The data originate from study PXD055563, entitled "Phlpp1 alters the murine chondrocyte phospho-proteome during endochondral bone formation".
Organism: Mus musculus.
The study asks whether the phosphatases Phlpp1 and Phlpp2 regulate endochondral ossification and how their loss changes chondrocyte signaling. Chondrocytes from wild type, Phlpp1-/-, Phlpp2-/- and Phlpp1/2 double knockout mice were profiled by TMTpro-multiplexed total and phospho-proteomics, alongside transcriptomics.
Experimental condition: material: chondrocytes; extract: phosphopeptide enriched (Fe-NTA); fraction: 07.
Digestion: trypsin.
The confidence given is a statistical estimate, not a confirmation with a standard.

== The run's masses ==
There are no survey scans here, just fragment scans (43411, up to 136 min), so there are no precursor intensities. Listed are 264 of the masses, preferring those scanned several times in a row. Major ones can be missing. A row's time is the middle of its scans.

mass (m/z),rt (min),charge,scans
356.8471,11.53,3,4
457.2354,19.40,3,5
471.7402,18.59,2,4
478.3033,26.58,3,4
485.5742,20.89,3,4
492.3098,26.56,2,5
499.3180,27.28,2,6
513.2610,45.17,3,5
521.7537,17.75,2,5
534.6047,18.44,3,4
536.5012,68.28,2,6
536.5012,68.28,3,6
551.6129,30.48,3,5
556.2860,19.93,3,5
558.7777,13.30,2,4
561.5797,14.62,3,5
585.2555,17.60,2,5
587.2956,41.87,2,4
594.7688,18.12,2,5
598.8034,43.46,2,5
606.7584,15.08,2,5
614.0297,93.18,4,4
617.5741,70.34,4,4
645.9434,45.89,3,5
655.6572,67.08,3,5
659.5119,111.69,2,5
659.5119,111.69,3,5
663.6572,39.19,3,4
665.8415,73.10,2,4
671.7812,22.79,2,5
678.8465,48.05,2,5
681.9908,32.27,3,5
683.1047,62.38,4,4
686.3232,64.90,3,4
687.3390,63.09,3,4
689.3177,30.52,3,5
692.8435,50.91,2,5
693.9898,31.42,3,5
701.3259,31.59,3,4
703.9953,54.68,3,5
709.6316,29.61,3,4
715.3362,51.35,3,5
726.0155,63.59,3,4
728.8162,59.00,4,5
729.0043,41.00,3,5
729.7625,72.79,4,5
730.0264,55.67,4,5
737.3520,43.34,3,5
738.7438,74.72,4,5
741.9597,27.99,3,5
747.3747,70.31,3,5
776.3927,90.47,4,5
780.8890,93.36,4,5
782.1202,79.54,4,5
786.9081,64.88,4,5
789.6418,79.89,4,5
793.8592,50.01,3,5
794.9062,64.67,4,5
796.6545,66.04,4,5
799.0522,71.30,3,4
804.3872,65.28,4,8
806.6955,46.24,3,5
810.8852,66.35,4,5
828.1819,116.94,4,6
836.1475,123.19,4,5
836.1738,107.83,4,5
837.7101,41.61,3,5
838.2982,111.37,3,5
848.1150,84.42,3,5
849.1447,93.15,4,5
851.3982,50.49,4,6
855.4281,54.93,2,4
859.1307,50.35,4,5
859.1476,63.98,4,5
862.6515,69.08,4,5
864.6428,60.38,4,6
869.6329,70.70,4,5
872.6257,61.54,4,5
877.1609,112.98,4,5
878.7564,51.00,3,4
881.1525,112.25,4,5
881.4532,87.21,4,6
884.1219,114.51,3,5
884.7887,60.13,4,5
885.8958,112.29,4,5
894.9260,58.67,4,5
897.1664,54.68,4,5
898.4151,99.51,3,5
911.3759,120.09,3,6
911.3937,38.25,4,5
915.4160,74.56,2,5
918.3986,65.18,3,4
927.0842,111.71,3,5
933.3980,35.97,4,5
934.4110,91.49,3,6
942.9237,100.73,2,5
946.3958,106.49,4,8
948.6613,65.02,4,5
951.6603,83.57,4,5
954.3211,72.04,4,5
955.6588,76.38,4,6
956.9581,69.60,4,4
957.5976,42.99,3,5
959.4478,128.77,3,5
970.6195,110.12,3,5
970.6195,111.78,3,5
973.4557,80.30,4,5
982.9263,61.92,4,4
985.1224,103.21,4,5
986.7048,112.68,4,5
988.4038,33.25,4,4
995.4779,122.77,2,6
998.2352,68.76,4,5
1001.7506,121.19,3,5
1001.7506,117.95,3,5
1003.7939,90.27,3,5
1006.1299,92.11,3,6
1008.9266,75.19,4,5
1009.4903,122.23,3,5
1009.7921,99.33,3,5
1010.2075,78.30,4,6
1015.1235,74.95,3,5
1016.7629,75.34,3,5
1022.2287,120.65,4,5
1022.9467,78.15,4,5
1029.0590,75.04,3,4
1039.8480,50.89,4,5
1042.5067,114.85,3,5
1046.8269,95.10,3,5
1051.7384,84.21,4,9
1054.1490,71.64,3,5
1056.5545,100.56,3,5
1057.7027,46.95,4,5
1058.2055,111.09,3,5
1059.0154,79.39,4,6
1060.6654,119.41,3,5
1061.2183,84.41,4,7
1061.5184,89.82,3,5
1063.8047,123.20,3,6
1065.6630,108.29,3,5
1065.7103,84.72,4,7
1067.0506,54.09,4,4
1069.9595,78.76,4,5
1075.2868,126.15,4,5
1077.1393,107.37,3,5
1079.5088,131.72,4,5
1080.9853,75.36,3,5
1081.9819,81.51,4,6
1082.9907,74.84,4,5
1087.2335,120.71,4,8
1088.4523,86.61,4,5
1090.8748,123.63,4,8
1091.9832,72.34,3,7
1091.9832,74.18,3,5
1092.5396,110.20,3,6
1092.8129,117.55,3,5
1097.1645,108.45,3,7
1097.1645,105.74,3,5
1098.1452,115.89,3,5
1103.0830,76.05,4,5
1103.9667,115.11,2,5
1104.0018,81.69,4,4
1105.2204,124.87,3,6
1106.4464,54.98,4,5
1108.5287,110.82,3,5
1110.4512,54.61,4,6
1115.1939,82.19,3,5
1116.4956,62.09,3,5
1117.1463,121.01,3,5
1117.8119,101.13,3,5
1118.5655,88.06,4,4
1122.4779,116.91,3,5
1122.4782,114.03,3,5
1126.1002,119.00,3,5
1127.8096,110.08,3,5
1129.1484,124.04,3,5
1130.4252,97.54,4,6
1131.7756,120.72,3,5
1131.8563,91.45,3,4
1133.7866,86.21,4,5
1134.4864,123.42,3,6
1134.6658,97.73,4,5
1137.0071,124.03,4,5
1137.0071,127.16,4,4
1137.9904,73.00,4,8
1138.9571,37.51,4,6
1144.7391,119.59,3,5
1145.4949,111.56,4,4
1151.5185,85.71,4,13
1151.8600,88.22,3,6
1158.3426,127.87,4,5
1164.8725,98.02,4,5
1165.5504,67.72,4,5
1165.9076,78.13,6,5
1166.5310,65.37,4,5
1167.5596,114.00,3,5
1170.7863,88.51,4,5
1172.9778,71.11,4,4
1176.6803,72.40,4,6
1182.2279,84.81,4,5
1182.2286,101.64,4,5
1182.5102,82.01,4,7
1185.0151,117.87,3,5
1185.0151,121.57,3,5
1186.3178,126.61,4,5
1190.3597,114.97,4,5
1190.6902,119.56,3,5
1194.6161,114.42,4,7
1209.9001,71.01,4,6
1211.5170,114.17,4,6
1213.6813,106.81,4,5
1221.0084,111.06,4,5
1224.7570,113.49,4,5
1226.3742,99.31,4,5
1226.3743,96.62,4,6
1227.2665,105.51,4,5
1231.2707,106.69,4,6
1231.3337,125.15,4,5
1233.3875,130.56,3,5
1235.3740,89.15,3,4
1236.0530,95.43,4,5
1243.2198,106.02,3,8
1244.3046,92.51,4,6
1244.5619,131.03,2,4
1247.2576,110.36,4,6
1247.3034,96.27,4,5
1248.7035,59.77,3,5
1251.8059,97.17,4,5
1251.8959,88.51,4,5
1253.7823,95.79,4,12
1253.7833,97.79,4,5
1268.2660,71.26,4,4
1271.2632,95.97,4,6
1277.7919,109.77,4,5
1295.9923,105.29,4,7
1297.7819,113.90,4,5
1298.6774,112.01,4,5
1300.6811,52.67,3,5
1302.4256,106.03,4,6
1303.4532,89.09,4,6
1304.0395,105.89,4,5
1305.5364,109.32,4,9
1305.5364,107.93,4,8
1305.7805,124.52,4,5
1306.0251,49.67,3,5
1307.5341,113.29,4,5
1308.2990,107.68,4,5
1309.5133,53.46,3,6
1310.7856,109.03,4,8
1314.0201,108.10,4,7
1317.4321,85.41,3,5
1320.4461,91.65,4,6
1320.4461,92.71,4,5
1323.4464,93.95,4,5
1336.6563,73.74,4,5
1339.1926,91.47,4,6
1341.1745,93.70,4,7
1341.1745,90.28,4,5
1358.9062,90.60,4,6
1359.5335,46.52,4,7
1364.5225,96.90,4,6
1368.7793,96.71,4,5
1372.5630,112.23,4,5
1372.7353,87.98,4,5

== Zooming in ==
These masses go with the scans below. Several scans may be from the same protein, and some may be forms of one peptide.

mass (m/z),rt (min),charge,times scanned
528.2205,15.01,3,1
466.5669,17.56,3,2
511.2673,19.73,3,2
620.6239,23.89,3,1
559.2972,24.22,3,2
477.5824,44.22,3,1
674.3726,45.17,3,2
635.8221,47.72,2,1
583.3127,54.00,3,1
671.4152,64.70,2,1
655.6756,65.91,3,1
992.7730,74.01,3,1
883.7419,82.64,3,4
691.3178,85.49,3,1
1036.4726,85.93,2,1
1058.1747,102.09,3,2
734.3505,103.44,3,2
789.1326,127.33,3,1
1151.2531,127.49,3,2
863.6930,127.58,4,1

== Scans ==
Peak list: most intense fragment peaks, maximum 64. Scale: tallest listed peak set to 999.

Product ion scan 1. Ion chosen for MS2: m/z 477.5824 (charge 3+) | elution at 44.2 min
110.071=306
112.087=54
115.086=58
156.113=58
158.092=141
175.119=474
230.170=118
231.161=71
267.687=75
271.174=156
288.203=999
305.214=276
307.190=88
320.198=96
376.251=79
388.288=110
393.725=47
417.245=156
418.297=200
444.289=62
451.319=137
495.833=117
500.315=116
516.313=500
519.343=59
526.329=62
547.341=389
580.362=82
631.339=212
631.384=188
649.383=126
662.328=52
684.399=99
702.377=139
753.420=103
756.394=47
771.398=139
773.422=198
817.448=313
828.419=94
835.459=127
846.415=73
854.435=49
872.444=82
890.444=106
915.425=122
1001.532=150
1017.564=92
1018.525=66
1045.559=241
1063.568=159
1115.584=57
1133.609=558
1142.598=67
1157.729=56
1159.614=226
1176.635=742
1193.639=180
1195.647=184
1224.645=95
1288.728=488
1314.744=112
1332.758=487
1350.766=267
Fragment ions: 175.12 [y1], 288.20 [y2], 417.25 [y3], 516.31 [y4], 631.34 [y5], 702.38 [y6], 231.16 [b1²⁺], 915.43 [b5], 158.09 [y1-NH3], 271.17 [y2-NH3], 771.40 [y7-H3PO4], 872.44 [y8-H3PO4], 631.38 [b3-H3PO4], 817.45 [b5-H3PO4], 1045.56 [b7-H3PO4], 112.09 [imm R-NH3], 305.21 [intact tag]
Peptide call: [+304.2071]-RTS[+79.9663]ADVEIR
Match confidence: 90%
Could also be: [+304.2071]-RT[+79.9663]SADVEIR (confidence 5%)

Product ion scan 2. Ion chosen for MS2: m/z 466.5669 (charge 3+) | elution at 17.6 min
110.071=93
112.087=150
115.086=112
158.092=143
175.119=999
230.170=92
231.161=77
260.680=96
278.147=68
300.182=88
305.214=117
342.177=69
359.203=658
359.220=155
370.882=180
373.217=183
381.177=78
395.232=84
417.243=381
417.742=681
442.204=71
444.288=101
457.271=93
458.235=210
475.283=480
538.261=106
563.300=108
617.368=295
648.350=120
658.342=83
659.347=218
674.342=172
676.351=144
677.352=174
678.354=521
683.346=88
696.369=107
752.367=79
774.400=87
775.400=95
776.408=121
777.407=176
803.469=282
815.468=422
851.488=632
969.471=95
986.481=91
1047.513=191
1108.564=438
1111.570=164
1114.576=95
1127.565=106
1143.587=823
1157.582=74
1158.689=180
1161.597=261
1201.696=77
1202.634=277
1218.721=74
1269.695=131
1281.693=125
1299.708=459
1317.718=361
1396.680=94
Fragment ions: 175.12 [y1], 458.24 [y4], 278.15 [y5²⁺], 683.35 [y6], 342.18 [y6²⁺], 231.16 [b1²⁺], 158.09 [y1-NH3], 538.26 [y5-NH3], 752.37 [y7-H3PO4], 617.37 [b3-H3PO4], 373.22 [b4-H3PO4²⁺], 563.30 [b8-H3PO4²⁺], 381.18 [internal PPAD], 112.09 [imm R-NH3], 305.21 [intact tag]
Peptide call: [+304.2071]-RSS[+79.9663]QPPADR
Match confidence: 70%
Could also be: [+304.2071]-RS[+79.9663]SQPPADR (confidence 25%)

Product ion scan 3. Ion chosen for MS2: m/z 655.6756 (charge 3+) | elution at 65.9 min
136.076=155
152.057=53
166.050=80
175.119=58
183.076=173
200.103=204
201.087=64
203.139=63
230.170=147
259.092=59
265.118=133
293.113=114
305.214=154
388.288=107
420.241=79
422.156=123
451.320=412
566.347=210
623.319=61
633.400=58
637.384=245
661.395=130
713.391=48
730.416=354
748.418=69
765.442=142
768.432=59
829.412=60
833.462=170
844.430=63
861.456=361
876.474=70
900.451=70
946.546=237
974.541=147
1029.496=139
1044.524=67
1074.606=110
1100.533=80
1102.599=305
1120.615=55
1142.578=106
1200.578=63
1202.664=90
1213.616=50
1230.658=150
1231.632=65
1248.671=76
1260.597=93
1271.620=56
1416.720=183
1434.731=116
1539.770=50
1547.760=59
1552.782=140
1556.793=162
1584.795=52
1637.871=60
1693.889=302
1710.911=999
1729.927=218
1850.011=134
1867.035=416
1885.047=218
Fragment ions: 451.32 [y1], 566.35 [y2], 637.38 [y3], 765.44 [y4], 661.40 [b3], 1200.58 [b7], 748.42 [y4-NH3], 876.47 [y5-NH3], 730.42 [b4-H3PO4], 861.46 [b5-H3PO4], 974.54 [b6-H3PO4], 1102.60 [b7-H3PO4], 1230.66 [b8-H3PO4], 1416.72 [b10-H3PO4], 633.40 [a3], 305.21 [intact tag]
Peptide call: [+304.2071]-RAES[+79.9663]MLQQADK[+304.2071]
Match confidence: 99%
Could also be: none

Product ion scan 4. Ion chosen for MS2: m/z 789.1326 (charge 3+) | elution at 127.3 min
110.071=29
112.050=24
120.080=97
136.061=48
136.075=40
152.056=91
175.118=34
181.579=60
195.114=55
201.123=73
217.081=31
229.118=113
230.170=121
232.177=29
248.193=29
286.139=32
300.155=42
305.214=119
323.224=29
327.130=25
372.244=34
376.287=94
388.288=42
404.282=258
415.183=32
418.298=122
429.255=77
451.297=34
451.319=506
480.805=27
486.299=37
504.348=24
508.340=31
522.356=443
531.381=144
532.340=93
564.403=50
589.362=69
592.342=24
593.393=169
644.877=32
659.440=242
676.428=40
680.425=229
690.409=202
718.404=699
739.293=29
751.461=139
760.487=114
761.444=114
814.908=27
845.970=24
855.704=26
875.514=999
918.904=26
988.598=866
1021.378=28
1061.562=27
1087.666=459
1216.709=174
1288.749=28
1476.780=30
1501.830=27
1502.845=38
Fragment ions: 451.32 [y1], 522.36 [y2], 593.39 [y3], 680.43 [y4], 751.46 [y5], 418.30 [b1], 531.38 [b2], 659.44 [b3], 760.49 [b4], 875.51 [b5], 988.60 [b6], 1087.67 [b7], 1216.71 [b8], 1501.83 [b11], 504.35 [y2-H2O], 201.12 [internal DI-CO], 217.08 [internal TD], 229.12 [internal DI], 286.14 [internal AVD], 300.16 [internal VEA], 415.18 [internal EAVD], 305.21 [intact tag], 1502.85 [b11 iso1]
Peptide call: [+304.2071]-ILQTDIVEAVDIASAAK[+304.2071]
Match confidence: 99%
Could also be: none

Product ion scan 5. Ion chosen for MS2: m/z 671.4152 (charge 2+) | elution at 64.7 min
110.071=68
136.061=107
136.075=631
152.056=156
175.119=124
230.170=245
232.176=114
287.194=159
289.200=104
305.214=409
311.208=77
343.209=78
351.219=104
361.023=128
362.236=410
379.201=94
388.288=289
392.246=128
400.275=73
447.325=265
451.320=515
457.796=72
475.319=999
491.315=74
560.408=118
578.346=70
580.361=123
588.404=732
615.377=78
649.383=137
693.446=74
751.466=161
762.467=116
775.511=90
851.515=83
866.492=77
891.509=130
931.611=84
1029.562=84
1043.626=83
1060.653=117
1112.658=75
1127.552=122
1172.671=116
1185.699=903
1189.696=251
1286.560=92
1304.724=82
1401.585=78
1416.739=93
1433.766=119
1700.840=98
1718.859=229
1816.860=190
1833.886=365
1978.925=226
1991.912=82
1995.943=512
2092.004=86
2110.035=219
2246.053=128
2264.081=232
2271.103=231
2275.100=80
Fragment ions: 451.32 [y1], 580.36 [y2], 693.45 [y3], 851.52 [y5], 392.25 [b1], 491.32 [b2], 578.35 [b3], 649.38 [b4], 762.47 [b5], 891.51 [b6], 305.21 [intact tag]
Peptide call: [+304.2071]-SVSALEK[+304.2071]
Match confidence: 90%
Could also be: none

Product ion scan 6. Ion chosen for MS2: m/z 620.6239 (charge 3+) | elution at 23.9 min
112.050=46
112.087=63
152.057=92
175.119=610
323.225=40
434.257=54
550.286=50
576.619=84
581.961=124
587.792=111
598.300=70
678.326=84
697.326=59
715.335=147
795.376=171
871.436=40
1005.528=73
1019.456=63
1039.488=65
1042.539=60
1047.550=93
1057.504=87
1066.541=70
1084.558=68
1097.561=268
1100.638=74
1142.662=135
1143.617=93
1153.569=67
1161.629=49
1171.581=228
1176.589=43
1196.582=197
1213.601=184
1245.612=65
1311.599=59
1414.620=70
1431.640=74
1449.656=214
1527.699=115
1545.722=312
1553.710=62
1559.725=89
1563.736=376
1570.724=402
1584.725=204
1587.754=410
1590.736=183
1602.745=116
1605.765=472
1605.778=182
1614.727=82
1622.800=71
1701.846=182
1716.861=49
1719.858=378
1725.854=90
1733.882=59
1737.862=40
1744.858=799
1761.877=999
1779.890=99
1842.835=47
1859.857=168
Fragment ions: 175.12 [y1], 434.26 [b1], 678.33 [b3], 1047.55 [b6], 1176.59 [b7], 1570.72 [b10], 715.34 [y6-H3PO4], 871.44 [y7-H3PO4], 1084.56 [y9-H3PO4], 1213.60 [y10-H3PO4], 1245.61 [b8-H3PO4], 1587.75 [b11-H3PO4], 1859.86 [prec], 112.09 [imm R-NH3]
Peptide call: [+304.2071]-EDEGRRES[+79.9663]INDR
Match confidence: 99%
Could also be: none

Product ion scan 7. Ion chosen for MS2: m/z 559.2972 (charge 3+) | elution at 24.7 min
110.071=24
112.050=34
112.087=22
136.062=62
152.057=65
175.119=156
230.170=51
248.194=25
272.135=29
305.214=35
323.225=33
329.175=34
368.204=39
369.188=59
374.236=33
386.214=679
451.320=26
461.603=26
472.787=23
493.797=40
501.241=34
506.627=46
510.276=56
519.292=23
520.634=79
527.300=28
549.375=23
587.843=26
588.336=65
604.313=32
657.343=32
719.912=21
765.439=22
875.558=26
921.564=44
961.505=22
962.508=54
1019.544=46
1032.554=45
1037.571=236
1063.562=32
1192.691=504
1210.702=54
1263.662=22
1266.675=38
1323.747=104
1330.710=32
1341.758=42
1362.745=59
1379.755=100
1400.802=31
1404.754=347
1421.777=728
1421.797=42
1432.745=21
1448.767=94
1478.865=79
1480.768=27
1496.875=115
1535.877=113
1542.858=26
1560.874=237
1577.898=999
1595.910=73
Fragment ions: 175.12 [y1], 386.21 [y3], 501.24 [y4], 657.34 [y5], 329.18 [y5²⁺], 1019.54 [b3], 510.28 [b3²⁺], 272.14 [y2-NH3], 368.20 [y3-H2O], 369.19 [y3-NH3], 921.56 [b3-H3PO4], 1192.69 [b5-H3PO4], 112.09 [imm R-NH3], 305.21 [intact tag]
Peptide call: [+304.2071]-S[+79.9663]K[+304.2071]DRDPNR
Match confidence: 99%
Could also be: none

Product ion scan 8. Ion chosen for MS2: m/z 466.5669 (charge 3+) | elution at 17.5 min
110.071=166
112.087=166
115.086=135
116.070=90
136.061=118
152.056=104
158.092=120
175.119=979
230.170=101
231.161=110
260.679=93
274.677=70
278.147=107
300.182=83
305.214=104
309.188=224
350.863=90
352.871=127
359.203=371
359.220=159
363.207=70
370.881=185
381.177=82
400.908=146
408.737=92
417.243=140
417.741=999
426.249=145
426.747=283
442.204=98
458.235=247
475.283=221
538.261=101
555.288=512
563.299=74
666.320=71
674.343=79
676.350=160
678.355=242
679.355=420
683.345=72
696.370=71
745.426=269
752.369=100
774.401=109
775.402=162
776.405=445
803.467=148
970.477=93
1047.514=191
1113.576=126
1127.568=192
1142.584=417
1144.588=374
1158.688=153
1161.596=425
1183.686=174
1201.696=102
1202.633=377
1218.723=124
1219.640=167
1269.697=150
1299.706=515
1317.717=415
Fragment ions: 175.12 [y1], 458.24 [y4], 555.29 [y5], 278.15 [y5²⁺], 683.35 [y6], 231.16 [b1²⁺], 274.68 [b2²⁺], 158.09 [y1-NH3], 538.26 [y5-NH3], 666.32 [y6-NH3], 752.37 [y7-H3PO4], 309.19 [b3-H3PO4²⁺], 745.43 [b4-H3PO4], 563.30 [b8-H3PO4²⁺], 381.18 [internal PPAD], 112.09 [imm R-NH3], 305.21 [intact tag]
Peptide call: [+304.2071]-RSS[+79.9663]QPPADR
Match confidence: 90%
Could also be: [+304.2071]-RS[+79.9663]SQPPADR (confidence 5%)

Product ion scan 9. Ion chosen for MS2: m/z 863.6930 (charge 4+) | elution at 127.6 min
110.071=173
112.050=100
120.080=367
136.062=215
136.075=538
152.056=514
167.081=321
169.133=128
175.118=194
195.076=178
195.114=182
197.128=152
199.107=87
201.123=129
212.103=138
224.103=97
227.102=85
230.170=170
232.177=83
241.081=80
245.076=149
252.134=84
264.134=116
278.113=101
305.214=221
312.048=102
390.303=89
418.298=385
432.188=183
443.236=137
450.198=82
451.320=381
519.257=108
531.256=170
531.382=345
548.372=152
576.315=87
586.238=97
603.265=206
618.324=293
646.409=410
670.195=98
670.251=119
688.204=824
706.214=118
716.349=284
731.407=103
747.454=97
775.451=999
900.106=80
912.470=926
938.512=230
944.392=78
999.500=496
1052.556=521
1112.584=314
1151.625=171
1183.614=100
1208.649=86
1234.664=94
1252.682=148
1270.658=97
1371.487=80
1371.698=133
Fragment ions: 175.12 [y1], 443.24 [y4], 603.27 [y5], 716.35 [y6], 912.47 [y8], 999.50 [y9], 1112.58 [y10], 1183.61 [y11], 1270.66 [y12], 1371.70 [y13], 418.30 [b1], 531.38 [b2], 646.41 [b3], 775.45 [b4], 938.51 [b5], 1052.56 [b6], 1151.63 [b7], 1252.68 [b8], 586.24 [y5-NH3], 1234.66 [b8-H2O], 390.30 [a1], 747.45 [a4], 169.13 [internal PV-CO], 195.11 [internal PP], 197.13 [internal PV], 199.11 [internal TP], 201.12 [internal VT], 212.10 [internal PN], 245.08 [internal DE], 252.13 [internal PPG], 278.11 [internal YN], 136.08 [imm Y], 305.21 [intact tag]
Peptide call: [+304.2071]-LLDEYNVTPS[+79.9663]PPGTVLTSALSPVLC[+57.0215]GPNR
Match confidence: 85%
Could also be: [+304.2071]-LLDEYNVTPSPPGT[+79.9663]VLTSALSPVLC[+57.0215]GPNR (confidence 5%); [+304.2071]-LLDEYNVT[+79.9663]PSPPGTVLTSALSPVLC[+57.0215]GPNR (confidence 5%)

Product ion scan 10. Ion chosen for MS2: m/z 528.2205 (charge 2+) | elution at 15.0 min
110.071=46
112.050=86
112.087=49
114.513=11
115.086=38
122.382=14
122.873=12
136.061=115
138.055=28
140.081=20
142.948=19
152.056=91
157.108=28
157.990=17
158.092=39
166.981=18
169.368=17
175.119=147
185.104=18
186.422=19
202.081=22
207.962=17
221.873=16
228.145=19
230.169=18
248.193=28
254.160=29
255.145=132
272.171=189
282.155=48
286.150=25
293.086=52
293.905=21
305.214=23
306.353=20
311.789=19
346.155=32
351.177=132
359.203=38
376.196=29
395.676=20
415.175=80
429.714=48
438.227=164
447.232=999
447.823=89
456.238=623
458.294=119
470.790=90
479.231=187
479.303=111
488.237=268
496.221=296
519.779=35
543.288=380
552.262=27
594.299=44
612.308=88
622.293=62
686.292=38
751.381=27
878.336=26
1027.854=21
Fragment ions: 175.12 [y1], 272.17 [y2], 359.20 [y3], 543.29 [y5], 346.16 [b2], 157.11 [y1-H2O], 158.09 [y1-NH3], 254.16 [y2-H2O], 255.15 [y2-NH3], 612.31 [y6-H3PO4], 282.16 [b2-CH4SO], 415.18 [b3-H3PO4], 686.29 [b6-H3PO4], 479.23 [prec-H3PO4²⁺], 496.22 [prec-CH4SO²⁺], 112.09 [imm R-NH3]
Peptide call: [+42.0106]-M[+15.9949]RS[+79.9663]PSSPR
Match confidence: 99%
Could also be: none

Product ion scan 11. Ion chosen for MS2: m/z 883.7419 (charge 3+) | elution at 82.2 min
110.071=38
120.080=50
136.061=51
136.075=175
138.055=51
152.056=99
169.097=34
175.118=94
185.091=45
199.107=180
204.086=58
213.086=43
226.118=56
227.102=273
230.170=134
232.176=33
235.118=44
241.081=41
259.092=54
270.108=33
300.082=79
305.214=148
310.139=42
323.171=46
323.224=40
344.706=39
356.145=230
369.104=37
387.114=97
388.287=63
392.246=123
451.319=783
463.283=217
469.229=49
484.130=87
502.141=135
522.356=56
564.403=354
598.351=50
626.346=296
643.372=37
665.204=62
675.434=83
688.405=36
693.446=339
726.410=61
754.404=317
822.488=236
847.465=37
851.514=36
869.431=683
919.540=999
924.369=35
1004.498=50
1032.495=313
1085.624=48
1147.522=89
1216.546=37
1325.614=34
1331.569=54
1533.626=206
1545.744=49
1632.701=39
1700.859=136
Fragment ions: 451.32 [y1], 564.40 [y2], 693.45 [y3], 822.49 [y4], 919.54 [y5], 392.25 [b1], 463.28 [b2], 626.35 [b3], 754.40 [b4], 869.43 [b5], 1032.50 [b6], 1147.52 [b7], 675.43 [y3-H2O], 1216.55 [b8-H3PO4], 1331.57 [b9-H3PO4], 1533.63 [b11-H3PO4], 1632.70 [b12-H3PO4], 598.35 [a3], 726.41 [a4], 1004.50 [a6], 199.11 [internal PE-CO], 227.10 [internal PE], 241.08 [internal EE-H2O], 259.09 [internal EE], 356.15 [internal PEE], 469.23 [internal PEEL], 136.08 [imm Y], 305.21 [intact tag]
Peptide call: [+304.2071]-SAYQDYDS[+79.9663]DSDVPEELK[+304.2071]
Match confidence: 75%
Could also be: [+304.2071]-SAYQDYDSDS[+79.9663]DVPEELK[+304.2071] (confidence 25%)

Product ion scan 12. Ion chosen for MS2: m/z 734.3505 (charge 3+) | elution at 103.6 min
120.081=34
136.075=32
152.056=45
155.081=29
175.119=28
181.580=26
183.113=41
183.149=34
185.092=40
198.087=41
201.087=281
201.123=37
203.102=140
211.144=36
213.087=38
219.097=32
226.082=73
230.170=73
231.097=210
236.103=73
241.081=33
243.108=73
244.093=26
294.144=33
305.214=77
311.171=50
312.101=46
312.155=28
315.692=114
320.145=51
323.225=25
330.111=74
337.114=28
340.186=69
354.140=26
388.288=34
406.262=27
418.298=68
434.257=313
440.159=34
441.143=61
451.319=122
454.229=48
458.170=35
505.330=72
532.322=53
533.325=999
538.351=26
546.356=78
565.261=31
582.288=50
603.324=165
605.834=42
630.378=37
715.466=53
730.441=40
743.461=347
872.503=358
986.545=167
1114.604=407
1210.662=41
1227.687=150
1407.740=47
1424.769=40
Fragment ions: 219.10 [y2], 320.15 [y3], 434.26 [b1], 533.33 [b2], 630.38 [b3], 743.46 [b4], 872.50 [b5], 986.55 [b6], 1114.60 [b7], 1227.69 [b8], 201.09 [y2-H2O], 1210.66 [b8-NH3], 1424.77 [b10-H3PO4], 406.26 [a1], 505.33 [a2], 715.47 [a4], 183.11 [internal VT-H2O], 183.15 [internal PL-CO], 201.12 [internal VT], 203.10 [internal TE-CO], 211.14 [internal PL], 213.09 [internal TE-H2O], 226.08 [internal EN-H2O], 231.10 [internal TE], 243.11 [internal NQ], 244.09 [internal EN], 340.19 [internal PLE], 454.23 [internal PLEN], 582.29 [internal PLENQ], 305.21 [intact tag]
Peptide call: [+304.2071]-EVPLENQLQS[+79.9663]MEVTEA
Match confidence: 95%
Could also be: none

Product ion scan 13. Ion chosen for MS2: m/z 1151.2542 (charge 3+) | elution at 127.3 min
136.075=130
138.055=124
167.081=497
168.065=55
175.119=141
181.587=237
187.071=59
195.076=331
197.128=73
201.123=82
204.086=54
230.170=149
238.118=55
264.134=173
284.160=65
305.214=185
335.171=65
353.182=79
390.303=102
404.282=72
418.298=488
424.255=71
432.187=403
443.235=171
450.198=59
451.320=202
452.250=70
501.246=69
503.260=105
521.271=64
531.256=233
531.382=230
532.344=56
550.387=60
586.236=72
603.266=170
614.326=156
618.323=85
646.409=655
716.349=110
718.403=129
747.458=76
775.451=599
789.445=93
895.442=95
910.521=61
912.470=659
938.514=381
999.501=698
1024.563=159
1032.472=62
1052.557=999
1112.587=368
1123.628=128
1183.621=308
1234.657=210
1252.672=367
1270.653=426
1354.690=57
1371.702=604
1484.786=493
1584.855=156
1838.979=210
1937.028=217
Same neutral mass as scan 9, in a different charge state and at about the same time. The peaks in common include scan 9's y5, y6, y8, y9, y10, y11, y12 and y13.
Fragment ions: 175.12 [y1], 443.24 [y4], 603.27 [y5], 716.35 [y6], 912.47 [y8], 999.50 [y9], 1112.59 [y10], 1183.62 [y11], 1270.65 [y12], 1371.70 [y13], 1484.79 [y14], 1838.98 [y18], 418.30 [b1], 531.38 [b2], 646.41 [b3], 775.45 [b4], 938.51 [b5], 1052.56 [b6], 1252.67 [b8], 586.24 [y5-NH3], 895.44 [y8-NH3], 1234.66 [b8-H2O], 390.30 [a1], 747.46 [a4], 910.52 [a5], 1024.56 [a6], 197.13 [internal PV], 201.12 [internal VT], 284.16 [internal SPV], 353.18 [internal PPGT], 452.25 [internal PPGTV], 136.08 [imm Y], 305.21 [intact tag]
Peptide call: [+304.2071]-LLDEYNVTPS[+79.9663]PPGTVLTSALSPVLC[+57.0215]GPNR
Match confidence: 95%
Could also be: none

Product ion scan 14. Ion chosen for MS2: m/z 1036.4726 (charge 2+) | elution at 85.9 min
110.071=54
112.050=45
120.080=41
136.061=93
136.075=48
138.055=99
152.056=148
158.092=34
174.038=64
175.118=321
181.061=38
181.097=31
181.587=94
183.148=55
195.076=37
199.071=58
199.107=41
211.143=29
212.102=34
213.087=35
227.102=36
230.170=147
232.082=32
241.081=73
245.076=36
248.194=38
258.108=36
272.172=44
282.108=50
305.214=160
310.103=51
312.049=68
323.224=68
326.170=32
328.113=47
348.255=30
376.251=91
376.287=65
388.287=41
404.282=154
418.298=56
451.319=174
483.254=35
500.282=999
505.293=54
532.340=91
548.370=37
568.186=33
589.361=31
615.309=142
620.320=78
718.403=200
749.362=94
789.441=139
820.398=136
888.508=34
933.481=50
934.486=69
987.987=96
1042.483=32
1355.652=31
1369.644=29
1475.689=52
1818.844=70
Fragment ions: 175.12 [y1], 500.28 [y4], 615.31 [y5], 376.25 [b1], 505.29 [b2], 620.32 [b3], 749.36 [b4], 820.40 [b5], 933.48 [b6], 158.09 [y1-NH3], 483.25 [y4-NH3], 348.26 [a1], 326.17 [internal DPI], 328.11 [internal DDP], 305.21 [intact tag]
Peptide call: [+304.2071]-AEDEALLS[+79.9663]EDDPIDR
Match confidence: 99%
Could also be: none

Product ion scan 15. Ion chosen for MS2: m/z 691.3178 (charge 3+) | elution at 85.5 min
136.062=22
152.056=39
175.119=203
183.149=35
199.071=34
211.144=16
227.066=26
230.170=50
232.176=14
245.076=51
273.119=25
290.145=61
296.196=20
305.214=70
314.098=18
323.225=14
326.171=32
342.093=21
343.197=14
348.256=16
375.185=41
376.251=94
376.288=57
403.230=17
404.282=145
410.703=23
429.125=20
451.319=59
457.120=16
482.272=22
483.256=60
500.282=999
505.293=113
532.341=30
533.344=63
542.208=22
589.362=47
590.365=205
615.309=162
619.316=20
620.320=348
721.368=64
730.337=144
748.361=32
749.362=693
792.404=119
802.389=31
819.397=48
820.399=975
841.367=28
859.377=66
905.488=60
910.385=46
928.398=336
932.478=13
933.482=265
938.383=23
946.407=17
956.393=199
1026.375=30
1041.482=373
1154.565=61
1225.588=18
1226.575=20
The same neutral mass as scan 14, in a different charge state and at about the same time. Recurring here: that scan's b2, b3, b4, b5, b6, y1, y4 and y5.
Fragment ions: 175.12 [y1], 290.15 [y2], 403.23 [y3], 500.28 [y4], 615.31 [y5], 730.34 [y6], 859.38 [y7], 1026.38 [y8], 376.25 [b1], 505.29 [b2], 620.32 [b3], 749.36 [b4], 820.40 [b5], 933.48 [b6], 273.12 [y2-NH3], 482.27 [y4-H2O], 483.26 [y4-NH3], 841.37 [y7-H2O], 928.40 [y8-H3PO4], 1041.48 [y9-H3PO4], 1154.57 [y10-H3PO4], 802.39 [b5-H2O], 348.26 [a1], 721.37 [a4], 792.40 [a5], 905.49 [a6], 183.15 [internal PI-CO], 211.14 [internal PI], 227.07 [internal ED-H2O], 245.08 [internal ED], 326.17 [internal DPI], 305.21 [intact tag]
Peptide call: [+304.2071]-AEDEALLS[+79.9663]EDDPIDR
Match confidence: 99%
Could also be: none

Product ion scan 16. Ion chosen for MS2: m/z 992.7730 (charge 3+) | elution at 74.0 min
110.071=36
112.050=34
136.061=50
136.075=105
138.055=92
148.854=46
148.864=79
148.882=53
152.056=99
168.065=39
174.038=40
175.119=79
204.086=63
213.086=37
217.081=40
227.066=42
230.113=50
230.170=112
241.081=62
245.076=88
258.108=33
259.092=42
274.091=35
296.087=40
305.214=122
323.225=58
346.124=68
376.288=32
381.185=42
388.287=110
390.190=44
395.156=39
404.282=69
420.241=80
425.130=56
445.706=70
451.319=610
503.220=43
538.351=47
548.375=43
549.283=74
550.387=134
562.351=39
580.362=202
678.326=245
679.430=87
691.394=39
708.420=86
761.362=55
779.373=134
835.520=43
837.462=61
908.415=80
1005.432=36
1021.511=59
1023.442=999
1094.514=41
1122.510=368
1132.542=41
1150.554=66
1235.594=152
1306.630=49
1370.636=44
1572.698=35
Fragment ions: 451.32 [y1], 580.36 [y2], 708.42 [y3], 837.46 [y4], 420.24 [b1], 549.28 [b2], 678.33 [b3], 779.37 [b4], 908.42 [b5], 1023.44 [b6], 1122.51 [b7], 1235.59 [b8], 1306.63 [b9], 562.35 [y2-H2O], 691.39 [y3-NH3], 1021.51 [y6-H3PO4], 1150.55 [y7-H3PO4], 1370.64 [y9-H3PO4], 761.36 [b4-H2O], 1005.43 [b6-H2O], 1094.51 [a7], 217.08 [internal ED-CO], 227.07 [internal ED-H2O], 230.11 [internal EQ-CO], 241.08 [internal EE-H2O], 245.08 [internal ED], 258.11 [internal EQ], 259.09 [internal EE], 346.12 [internal TED], 136.08 [imm Y], 305.21 [intact tag]
Peptide call: [+304.2071]-DEETEDVLASNGYES[+79.9663]DEQEK[+304.2071] isolated at M+1
Match confidence: 55%
Could also be: [+304.2071]-DEETEDVLASN[+0.9840]GY[+79.9663]ESDEQEK[+304.2071] (confidence 35%)

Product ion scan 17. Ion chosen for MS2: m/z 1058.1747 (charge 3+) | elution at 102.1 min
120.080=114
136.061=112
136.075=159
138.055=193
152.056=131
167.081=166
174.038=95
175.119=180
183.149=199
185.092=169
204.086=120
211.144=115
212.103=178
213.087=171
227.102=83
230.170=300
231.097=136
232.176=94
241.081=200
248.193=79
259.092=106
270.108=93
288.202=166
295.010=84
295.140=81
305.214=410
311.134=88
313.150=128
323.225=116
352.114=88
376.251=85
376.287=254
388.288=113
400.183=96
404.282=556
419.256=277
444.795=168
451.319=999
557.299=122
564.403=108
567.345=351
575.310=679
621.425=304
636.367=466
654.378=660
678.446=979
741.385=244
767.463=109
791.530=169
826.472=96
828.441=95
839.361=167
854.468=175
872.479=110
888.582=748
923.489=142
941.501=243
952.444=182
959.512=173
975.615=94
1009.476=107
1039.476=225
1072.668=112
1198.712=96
Fragment ions: 451.32 [y1], 564.40 [y2], 621.43 [y3], 678.45 [y4], 791.53 [y5], 888.58 [y6], 444.80 [y6²⁺], 975.62 [y7], 1072.67 [y8], 419.26 [b1], 1198.71 [y10-H3PO4], 575.31 [b3-H3PO4], 839.36 [b5-H2O], 872.48 [b6-H3PO4], 952.44 [b6-H2O], 959.51 [b7-H3PO4], 1039.48 [b7-H2O], 167.08 [internal PS-H2O], 183.15 [internal PL-CO], 185.09 [internal PS], 211.14 [internal PL], 212.10 [internal PN], 295.14 [internal PNT-H2O], 313.15 [internal PNT], 400.18 [internal SPNT], 120.08 [imm F], 305.21 [intact tag]
Peptide call: [+304.2071]-NSS[+79.9663]PSISPNTSFASDGS[+79.9663]PSPLGGIK[+304.2071]
Match confidence: 60%
Could also be: [+304.2071]-NS[+79.9663]SPSISPNTSFASDGS[+79.9663]PSPLGGIK[+304.2071] (confidence 10%); [+304.2071]-NSS[+79.9663]PSISPNTS[+79.9663]FASDGSPSPLGGIK[+304.2071] (confidence 5%); [+304.2071]-NSS[+79.9663]PSISPNTSFAS[+79.9663]DGSPSPLGGIK[+304.2071] (confidence 5%)

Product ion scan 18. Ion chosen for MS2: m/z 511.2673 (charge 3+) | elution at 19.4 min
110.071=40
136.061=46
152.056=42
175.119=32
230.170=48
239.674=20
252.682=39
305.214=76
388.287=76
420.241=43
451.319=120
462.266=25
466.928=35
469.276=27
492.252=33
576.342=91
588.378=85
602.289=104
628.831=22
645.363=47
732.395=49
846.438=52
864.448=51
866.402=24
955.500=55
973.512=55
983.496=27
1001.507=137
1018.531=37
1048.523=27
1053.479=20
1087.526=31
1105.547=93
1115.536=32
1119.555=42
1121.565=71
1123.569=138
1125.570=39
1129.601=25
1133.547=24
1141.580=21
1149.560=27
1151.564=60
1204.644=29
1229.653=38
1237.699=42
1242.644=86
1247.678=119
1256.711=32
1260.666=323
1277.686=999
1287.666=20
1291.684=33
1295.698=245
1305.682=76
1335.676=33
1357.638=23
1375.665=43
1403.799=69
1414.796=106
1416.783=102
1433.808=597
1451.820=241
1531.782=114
Fragment ions: 451.32 [y1], 588.38 [y2], 576.34 [b2], 973.51 [y6-H3PO4], 1053.48 [y6-H2O], 645.36 [b3-H3PO4], 732.40 [b4-H3PO4], 846.44 [b5-H3PO4], 983.50 [b6-H3PO4], 492.25 [b6-H3PO4²⁺], 1531.78 [prec], 110.07 [imm H], 305.21 [intact tag]
Peptide call: [+304.2071]-RDS[+79.9663]SNHK[+304.2071]
Match confidence: 60%
Could also be: [+304.2071]-RDSS[+79.9663]NHK[+304.2071] (confidence 25%)

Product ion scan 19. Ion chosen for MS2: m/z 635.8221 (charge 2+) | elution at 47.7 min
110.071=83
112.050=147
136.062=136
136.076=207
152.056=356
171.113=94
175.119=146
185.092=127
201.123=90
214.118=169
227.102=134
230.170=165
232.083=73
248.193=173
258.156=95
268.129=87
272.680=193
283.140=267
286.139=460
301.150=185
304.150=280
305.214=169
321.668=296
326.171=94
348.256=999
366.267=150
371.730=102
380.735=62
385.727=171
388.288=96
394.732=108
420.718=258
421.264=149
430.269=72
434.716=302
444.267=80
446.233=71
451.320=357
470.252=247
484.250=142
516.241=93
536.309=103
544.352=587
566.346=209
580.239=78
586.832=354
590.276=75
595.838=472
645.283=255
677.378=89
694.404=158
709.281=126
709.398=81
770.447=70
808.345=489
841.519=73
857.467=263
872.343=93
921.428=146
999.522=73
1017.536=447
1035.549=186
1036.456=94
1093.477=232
Fragment ions: 304.15 [y3], 434.72 [b4²⁺], 484.25 [b5²⁺], 286.14 [y3-H2O], 544.35 [b2-H3PO4], 770.45 [b4-H3PO4], 385.73 [b4-H3PO4²⁺], 586.83 [prec-H3PO4²⁺], 305.21 [intact tag]
Peptide call: [+304.2071]-RT[+79.9663]PEVPST
Match confidence: 40%
Could also be: none

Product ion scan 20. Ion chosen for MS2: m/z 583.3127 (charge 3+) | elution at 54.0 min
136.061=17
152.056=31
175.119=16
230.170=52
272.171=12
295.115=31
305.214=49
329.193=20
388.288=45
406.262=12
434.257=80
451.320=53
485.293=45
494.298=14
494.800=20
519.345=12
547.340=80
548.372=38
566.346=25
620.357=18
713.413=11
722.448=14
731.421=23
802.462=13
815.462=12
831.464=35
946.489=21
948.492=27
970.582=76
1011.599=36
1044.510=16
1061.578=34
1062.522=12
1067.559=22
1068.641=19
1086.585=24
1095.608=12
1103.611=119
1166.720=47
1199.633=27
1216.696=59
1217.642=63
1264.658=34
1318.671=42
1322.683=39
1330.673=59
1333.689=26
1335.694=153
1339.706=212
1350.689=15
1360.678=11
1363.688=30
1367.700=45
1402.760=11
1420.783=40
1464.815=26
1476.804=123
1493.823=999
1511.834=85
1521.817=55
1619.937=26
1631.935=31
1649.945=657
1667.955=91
Fragment ions: 451.32 [y1], 566.35 [y2], 722.45 [y3], 434.26 [b1], 547.34 [b2], 731.42 [b4], 802.46 [b5], 1103.61 [y8-H3PO4], 1216.70 [y9-H3PO4], 713.41 [b4-H2O], 1199.63 [b9-H3PO4], 406.26 [a1], 519.35 [a2], 305.21 [intact tag]
Peptide call: [+304.2071]-ELPSAGS[+79.9663]RDK[+304.2071]
Match confidence: 90%
Could also be: none

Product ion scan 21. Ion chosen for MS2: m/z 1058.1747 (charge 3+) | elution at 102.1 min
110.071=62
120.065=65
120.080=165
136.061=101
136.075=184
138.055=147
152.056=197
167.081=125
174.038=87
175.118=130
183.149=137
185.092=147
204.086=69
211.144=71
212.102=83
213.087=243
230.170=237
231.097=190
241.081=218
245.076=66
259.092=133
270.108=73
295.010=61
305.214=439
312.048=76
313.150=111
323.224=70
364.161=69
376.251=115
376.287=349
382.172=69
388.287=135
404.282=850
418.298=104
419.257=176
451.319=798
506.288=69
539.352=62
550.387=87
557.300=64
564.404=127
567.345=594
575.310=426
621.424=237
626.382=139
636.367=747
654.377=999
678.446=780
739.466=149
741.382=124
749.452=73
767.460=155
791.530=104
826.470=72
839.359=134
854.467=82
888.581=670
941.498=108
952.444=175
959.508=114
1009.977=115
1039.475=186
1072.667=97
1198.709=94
Fragment ions: 451.32 [y1], 564.40 [y2], 621.42 [y3], 678.45 [y4], 791.53 [y5], 888.58 [y6], 1072.67 [y8], 419.26 [b1], 506.29 [b2], 1198.71 [y10-H3PO4], 575.31 [b3-H3PO4], 839.36 [b5-H2O], 952.44 [b6-H2O], 959.51 [b7-H3PO4], 1039.48 [b7-H2O], 313.15 [internal PNT], 120.08 [imm F], 305.21 [intact tag]
Peptide call: [+304.2071]-NSS[+79.9663]PSISPNTSFASDGS[+79.9663]PSPLGGIK[+304.2071]
Match confidence: 60%
Could also be: [+304.2071]-NSS[+79.9663]PS[+79.9663]ISPNTSFASDGSPSPLGGIK[+304.2071] (confidence 10%); [+304.2071]-NSS[+79.9663]PSIS[+79.9663]PNTSFASDGSPSPLGGIK[+304.2071] (confidence 10%); [+304.2071]-NSS[+79.9663]PSISPNTS[+79.9663]FASDGSPSPLGGIK[+304.2071] (confidence 5%)

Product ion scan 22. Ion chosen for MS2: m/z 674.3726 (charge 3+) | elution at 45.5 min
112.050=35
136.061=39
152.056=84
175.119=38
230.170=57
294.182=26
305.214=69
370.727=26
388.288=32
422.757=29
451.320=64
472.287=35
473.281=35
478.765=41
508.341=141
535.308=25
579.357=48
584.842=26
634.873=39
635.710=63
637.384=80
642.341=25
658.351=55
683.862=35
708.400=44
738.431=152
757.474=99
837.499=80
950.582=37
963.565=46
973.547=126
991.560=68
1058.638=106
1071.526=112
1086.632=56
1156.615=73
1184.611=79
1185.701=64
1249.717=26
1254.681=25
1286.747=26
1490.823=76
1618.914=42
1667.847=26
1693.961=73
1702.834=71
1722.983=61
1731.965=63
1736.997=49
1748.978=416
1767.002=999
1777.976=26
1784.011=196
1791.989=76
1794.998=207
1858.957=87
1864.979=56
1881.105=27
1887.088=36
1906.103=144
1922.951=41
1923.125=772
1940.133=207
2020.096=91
Fragment ions: 451.32 [y1], 508.34 [y2], 637.38 [y3], 738.43 [y4], 837.50 [y5], 950.58 [y6], 1071.53 [b6], 1184.61 [b7], 642.34 [b8²⁺], 757.47 [b4-H3PO4], 422.76 [b5-H3PO4²⁺], 973.55 [b6-H3PO4], 1086.63 [b7-H3PO4], 1185.70 [b8-H3PO4], 1286.75 [b9-H3PO4], 683.86 [b9-H2O²⁺], 708.40 [b10-H3PO4²⁺], 1156.62 [a7], 305.21 [intact tag]
Peptide call: [+304.2071]-RRAS[+79.9663]SEIVTEGK[+304.2071]
Match confidence: 60%
Could also be: [+304.2071]-RRASS[+79.9663]EIVTEGK[+304.2071] (confidence 40%)

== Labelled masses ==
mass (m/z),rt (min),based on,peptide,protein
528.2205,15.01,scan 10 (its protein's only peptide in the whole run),[+42.0106]-M[+15.9949]RS[+79.9663]PSSPR,Actg1 (rests on one peptide)
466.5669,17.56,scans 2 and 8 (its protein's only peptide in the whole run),[+304.2071]-RSS[+79.9663]QPPADR (site uncertain),Cpsf1 (rests on one peptide)
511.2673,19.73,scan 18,[+304.2071]-RDS[+79.9663]SNHK[+304.2071] (site uncertain),Notch2
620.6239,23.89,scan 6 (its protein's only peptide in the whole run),[+304.2071]-EDEGRRES[+79.9663]INDR,Baz1b (rests on one peptide)
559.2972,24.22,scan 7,[+304.2071]-S[+79.9663]K[+304.2071]DRDPNR,Rbm27
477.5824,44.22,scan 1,[+304.2071]-RTS[+79.9663]ADVEIR (site uncertain),Srcap
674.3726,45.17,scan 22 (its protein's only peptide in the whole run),[+304.2071]-RRAS[+79.9663]SEIVTEGK[+304.2071] (site uncertain),Senp7 (rests on one peptide)
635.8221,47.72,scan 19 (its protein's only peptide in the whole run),[+304.2071]-RT[+79.9663]PEVPST (only a guess),"Gpr157, if the peptide is right (rests on one peptide)"
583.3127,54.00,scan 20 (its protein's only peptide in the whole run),[+304.2071]-ELPSAGS[+79.9663]RDK[+304.2071],Dnm1l (rests on one peptide)
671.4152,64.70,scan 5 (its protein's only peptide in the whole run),[+304.2071]-SVSALEK[+304.2071],MLV-related proviral Env polyprotein (P10404) (rests on one peptide)
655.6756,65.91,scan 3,[+304.2071]-RAES[+79.9663]MLQQADK[+304.2071],Pls3
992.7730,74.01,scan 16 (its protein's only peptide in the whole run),[+304.2071]-DEETEDVLASNGYES[+79.9663]DEQEK[+304.2071] isolated at M+1 (modification uncertain),Vps50 (rests on one peptide)
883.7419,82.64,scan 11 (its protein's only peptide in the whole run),[+304.2071]-SAYQDYDS[+79.9663]DSDVPEELK[+304.2071] (site uncertain),Vps50 (rests on one peptide)
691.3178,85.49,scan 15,[+304.2071]-AEDEALLS[+79.9663]EDDPIDR,Notch2
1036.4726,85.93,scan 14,[+304.2071]-AEDEALLS[+79.9663]EDDPIDR,Notch2
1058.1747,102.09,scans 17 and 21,[+304.2071]-NSS[+79.9663]PSISPNTSFASDGS[+79.9663]PSPLGGIK[+304.2071] (site uncertain),Xrn2
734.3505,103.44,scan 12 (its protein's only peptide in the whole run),[+304.2071]-EVPLENQLQS[+79.9663]MEVTEA,Sars1 (rests on one peptide)
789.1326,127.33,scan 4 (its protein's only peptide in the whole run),[+304.2071]-ILQTDIVEAVDIASAAK[+304.2071],Wdr46 (rests on one peptide)
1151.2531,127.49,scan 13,[+304.2071]-LLDEYNVTPS[+79.9663]PPGTVLTSALSPVLC[+57.0215]GPNR,Notch2
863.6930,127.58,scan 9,[+304.2071]-LLDEYNVTPS[+79.9663]PPGTVLTSALSPVLC[+57.0215]GPNR (site uncertain),Notch2

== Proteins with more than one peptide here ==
- Scans 9, 13, 14, 15 and 18: 3 peptides of Neurogenic locus notch homolog protein 2 (Notch2, O35516). These scans cover residues 1721-1727, 1773-1787 and 2062-2090 of its 2473 residues.
- Scans 11 and 16: 2 peptides of Syndetin (Vps50, Q8CI71). These scans cover residues 532-568 of its 964 residues.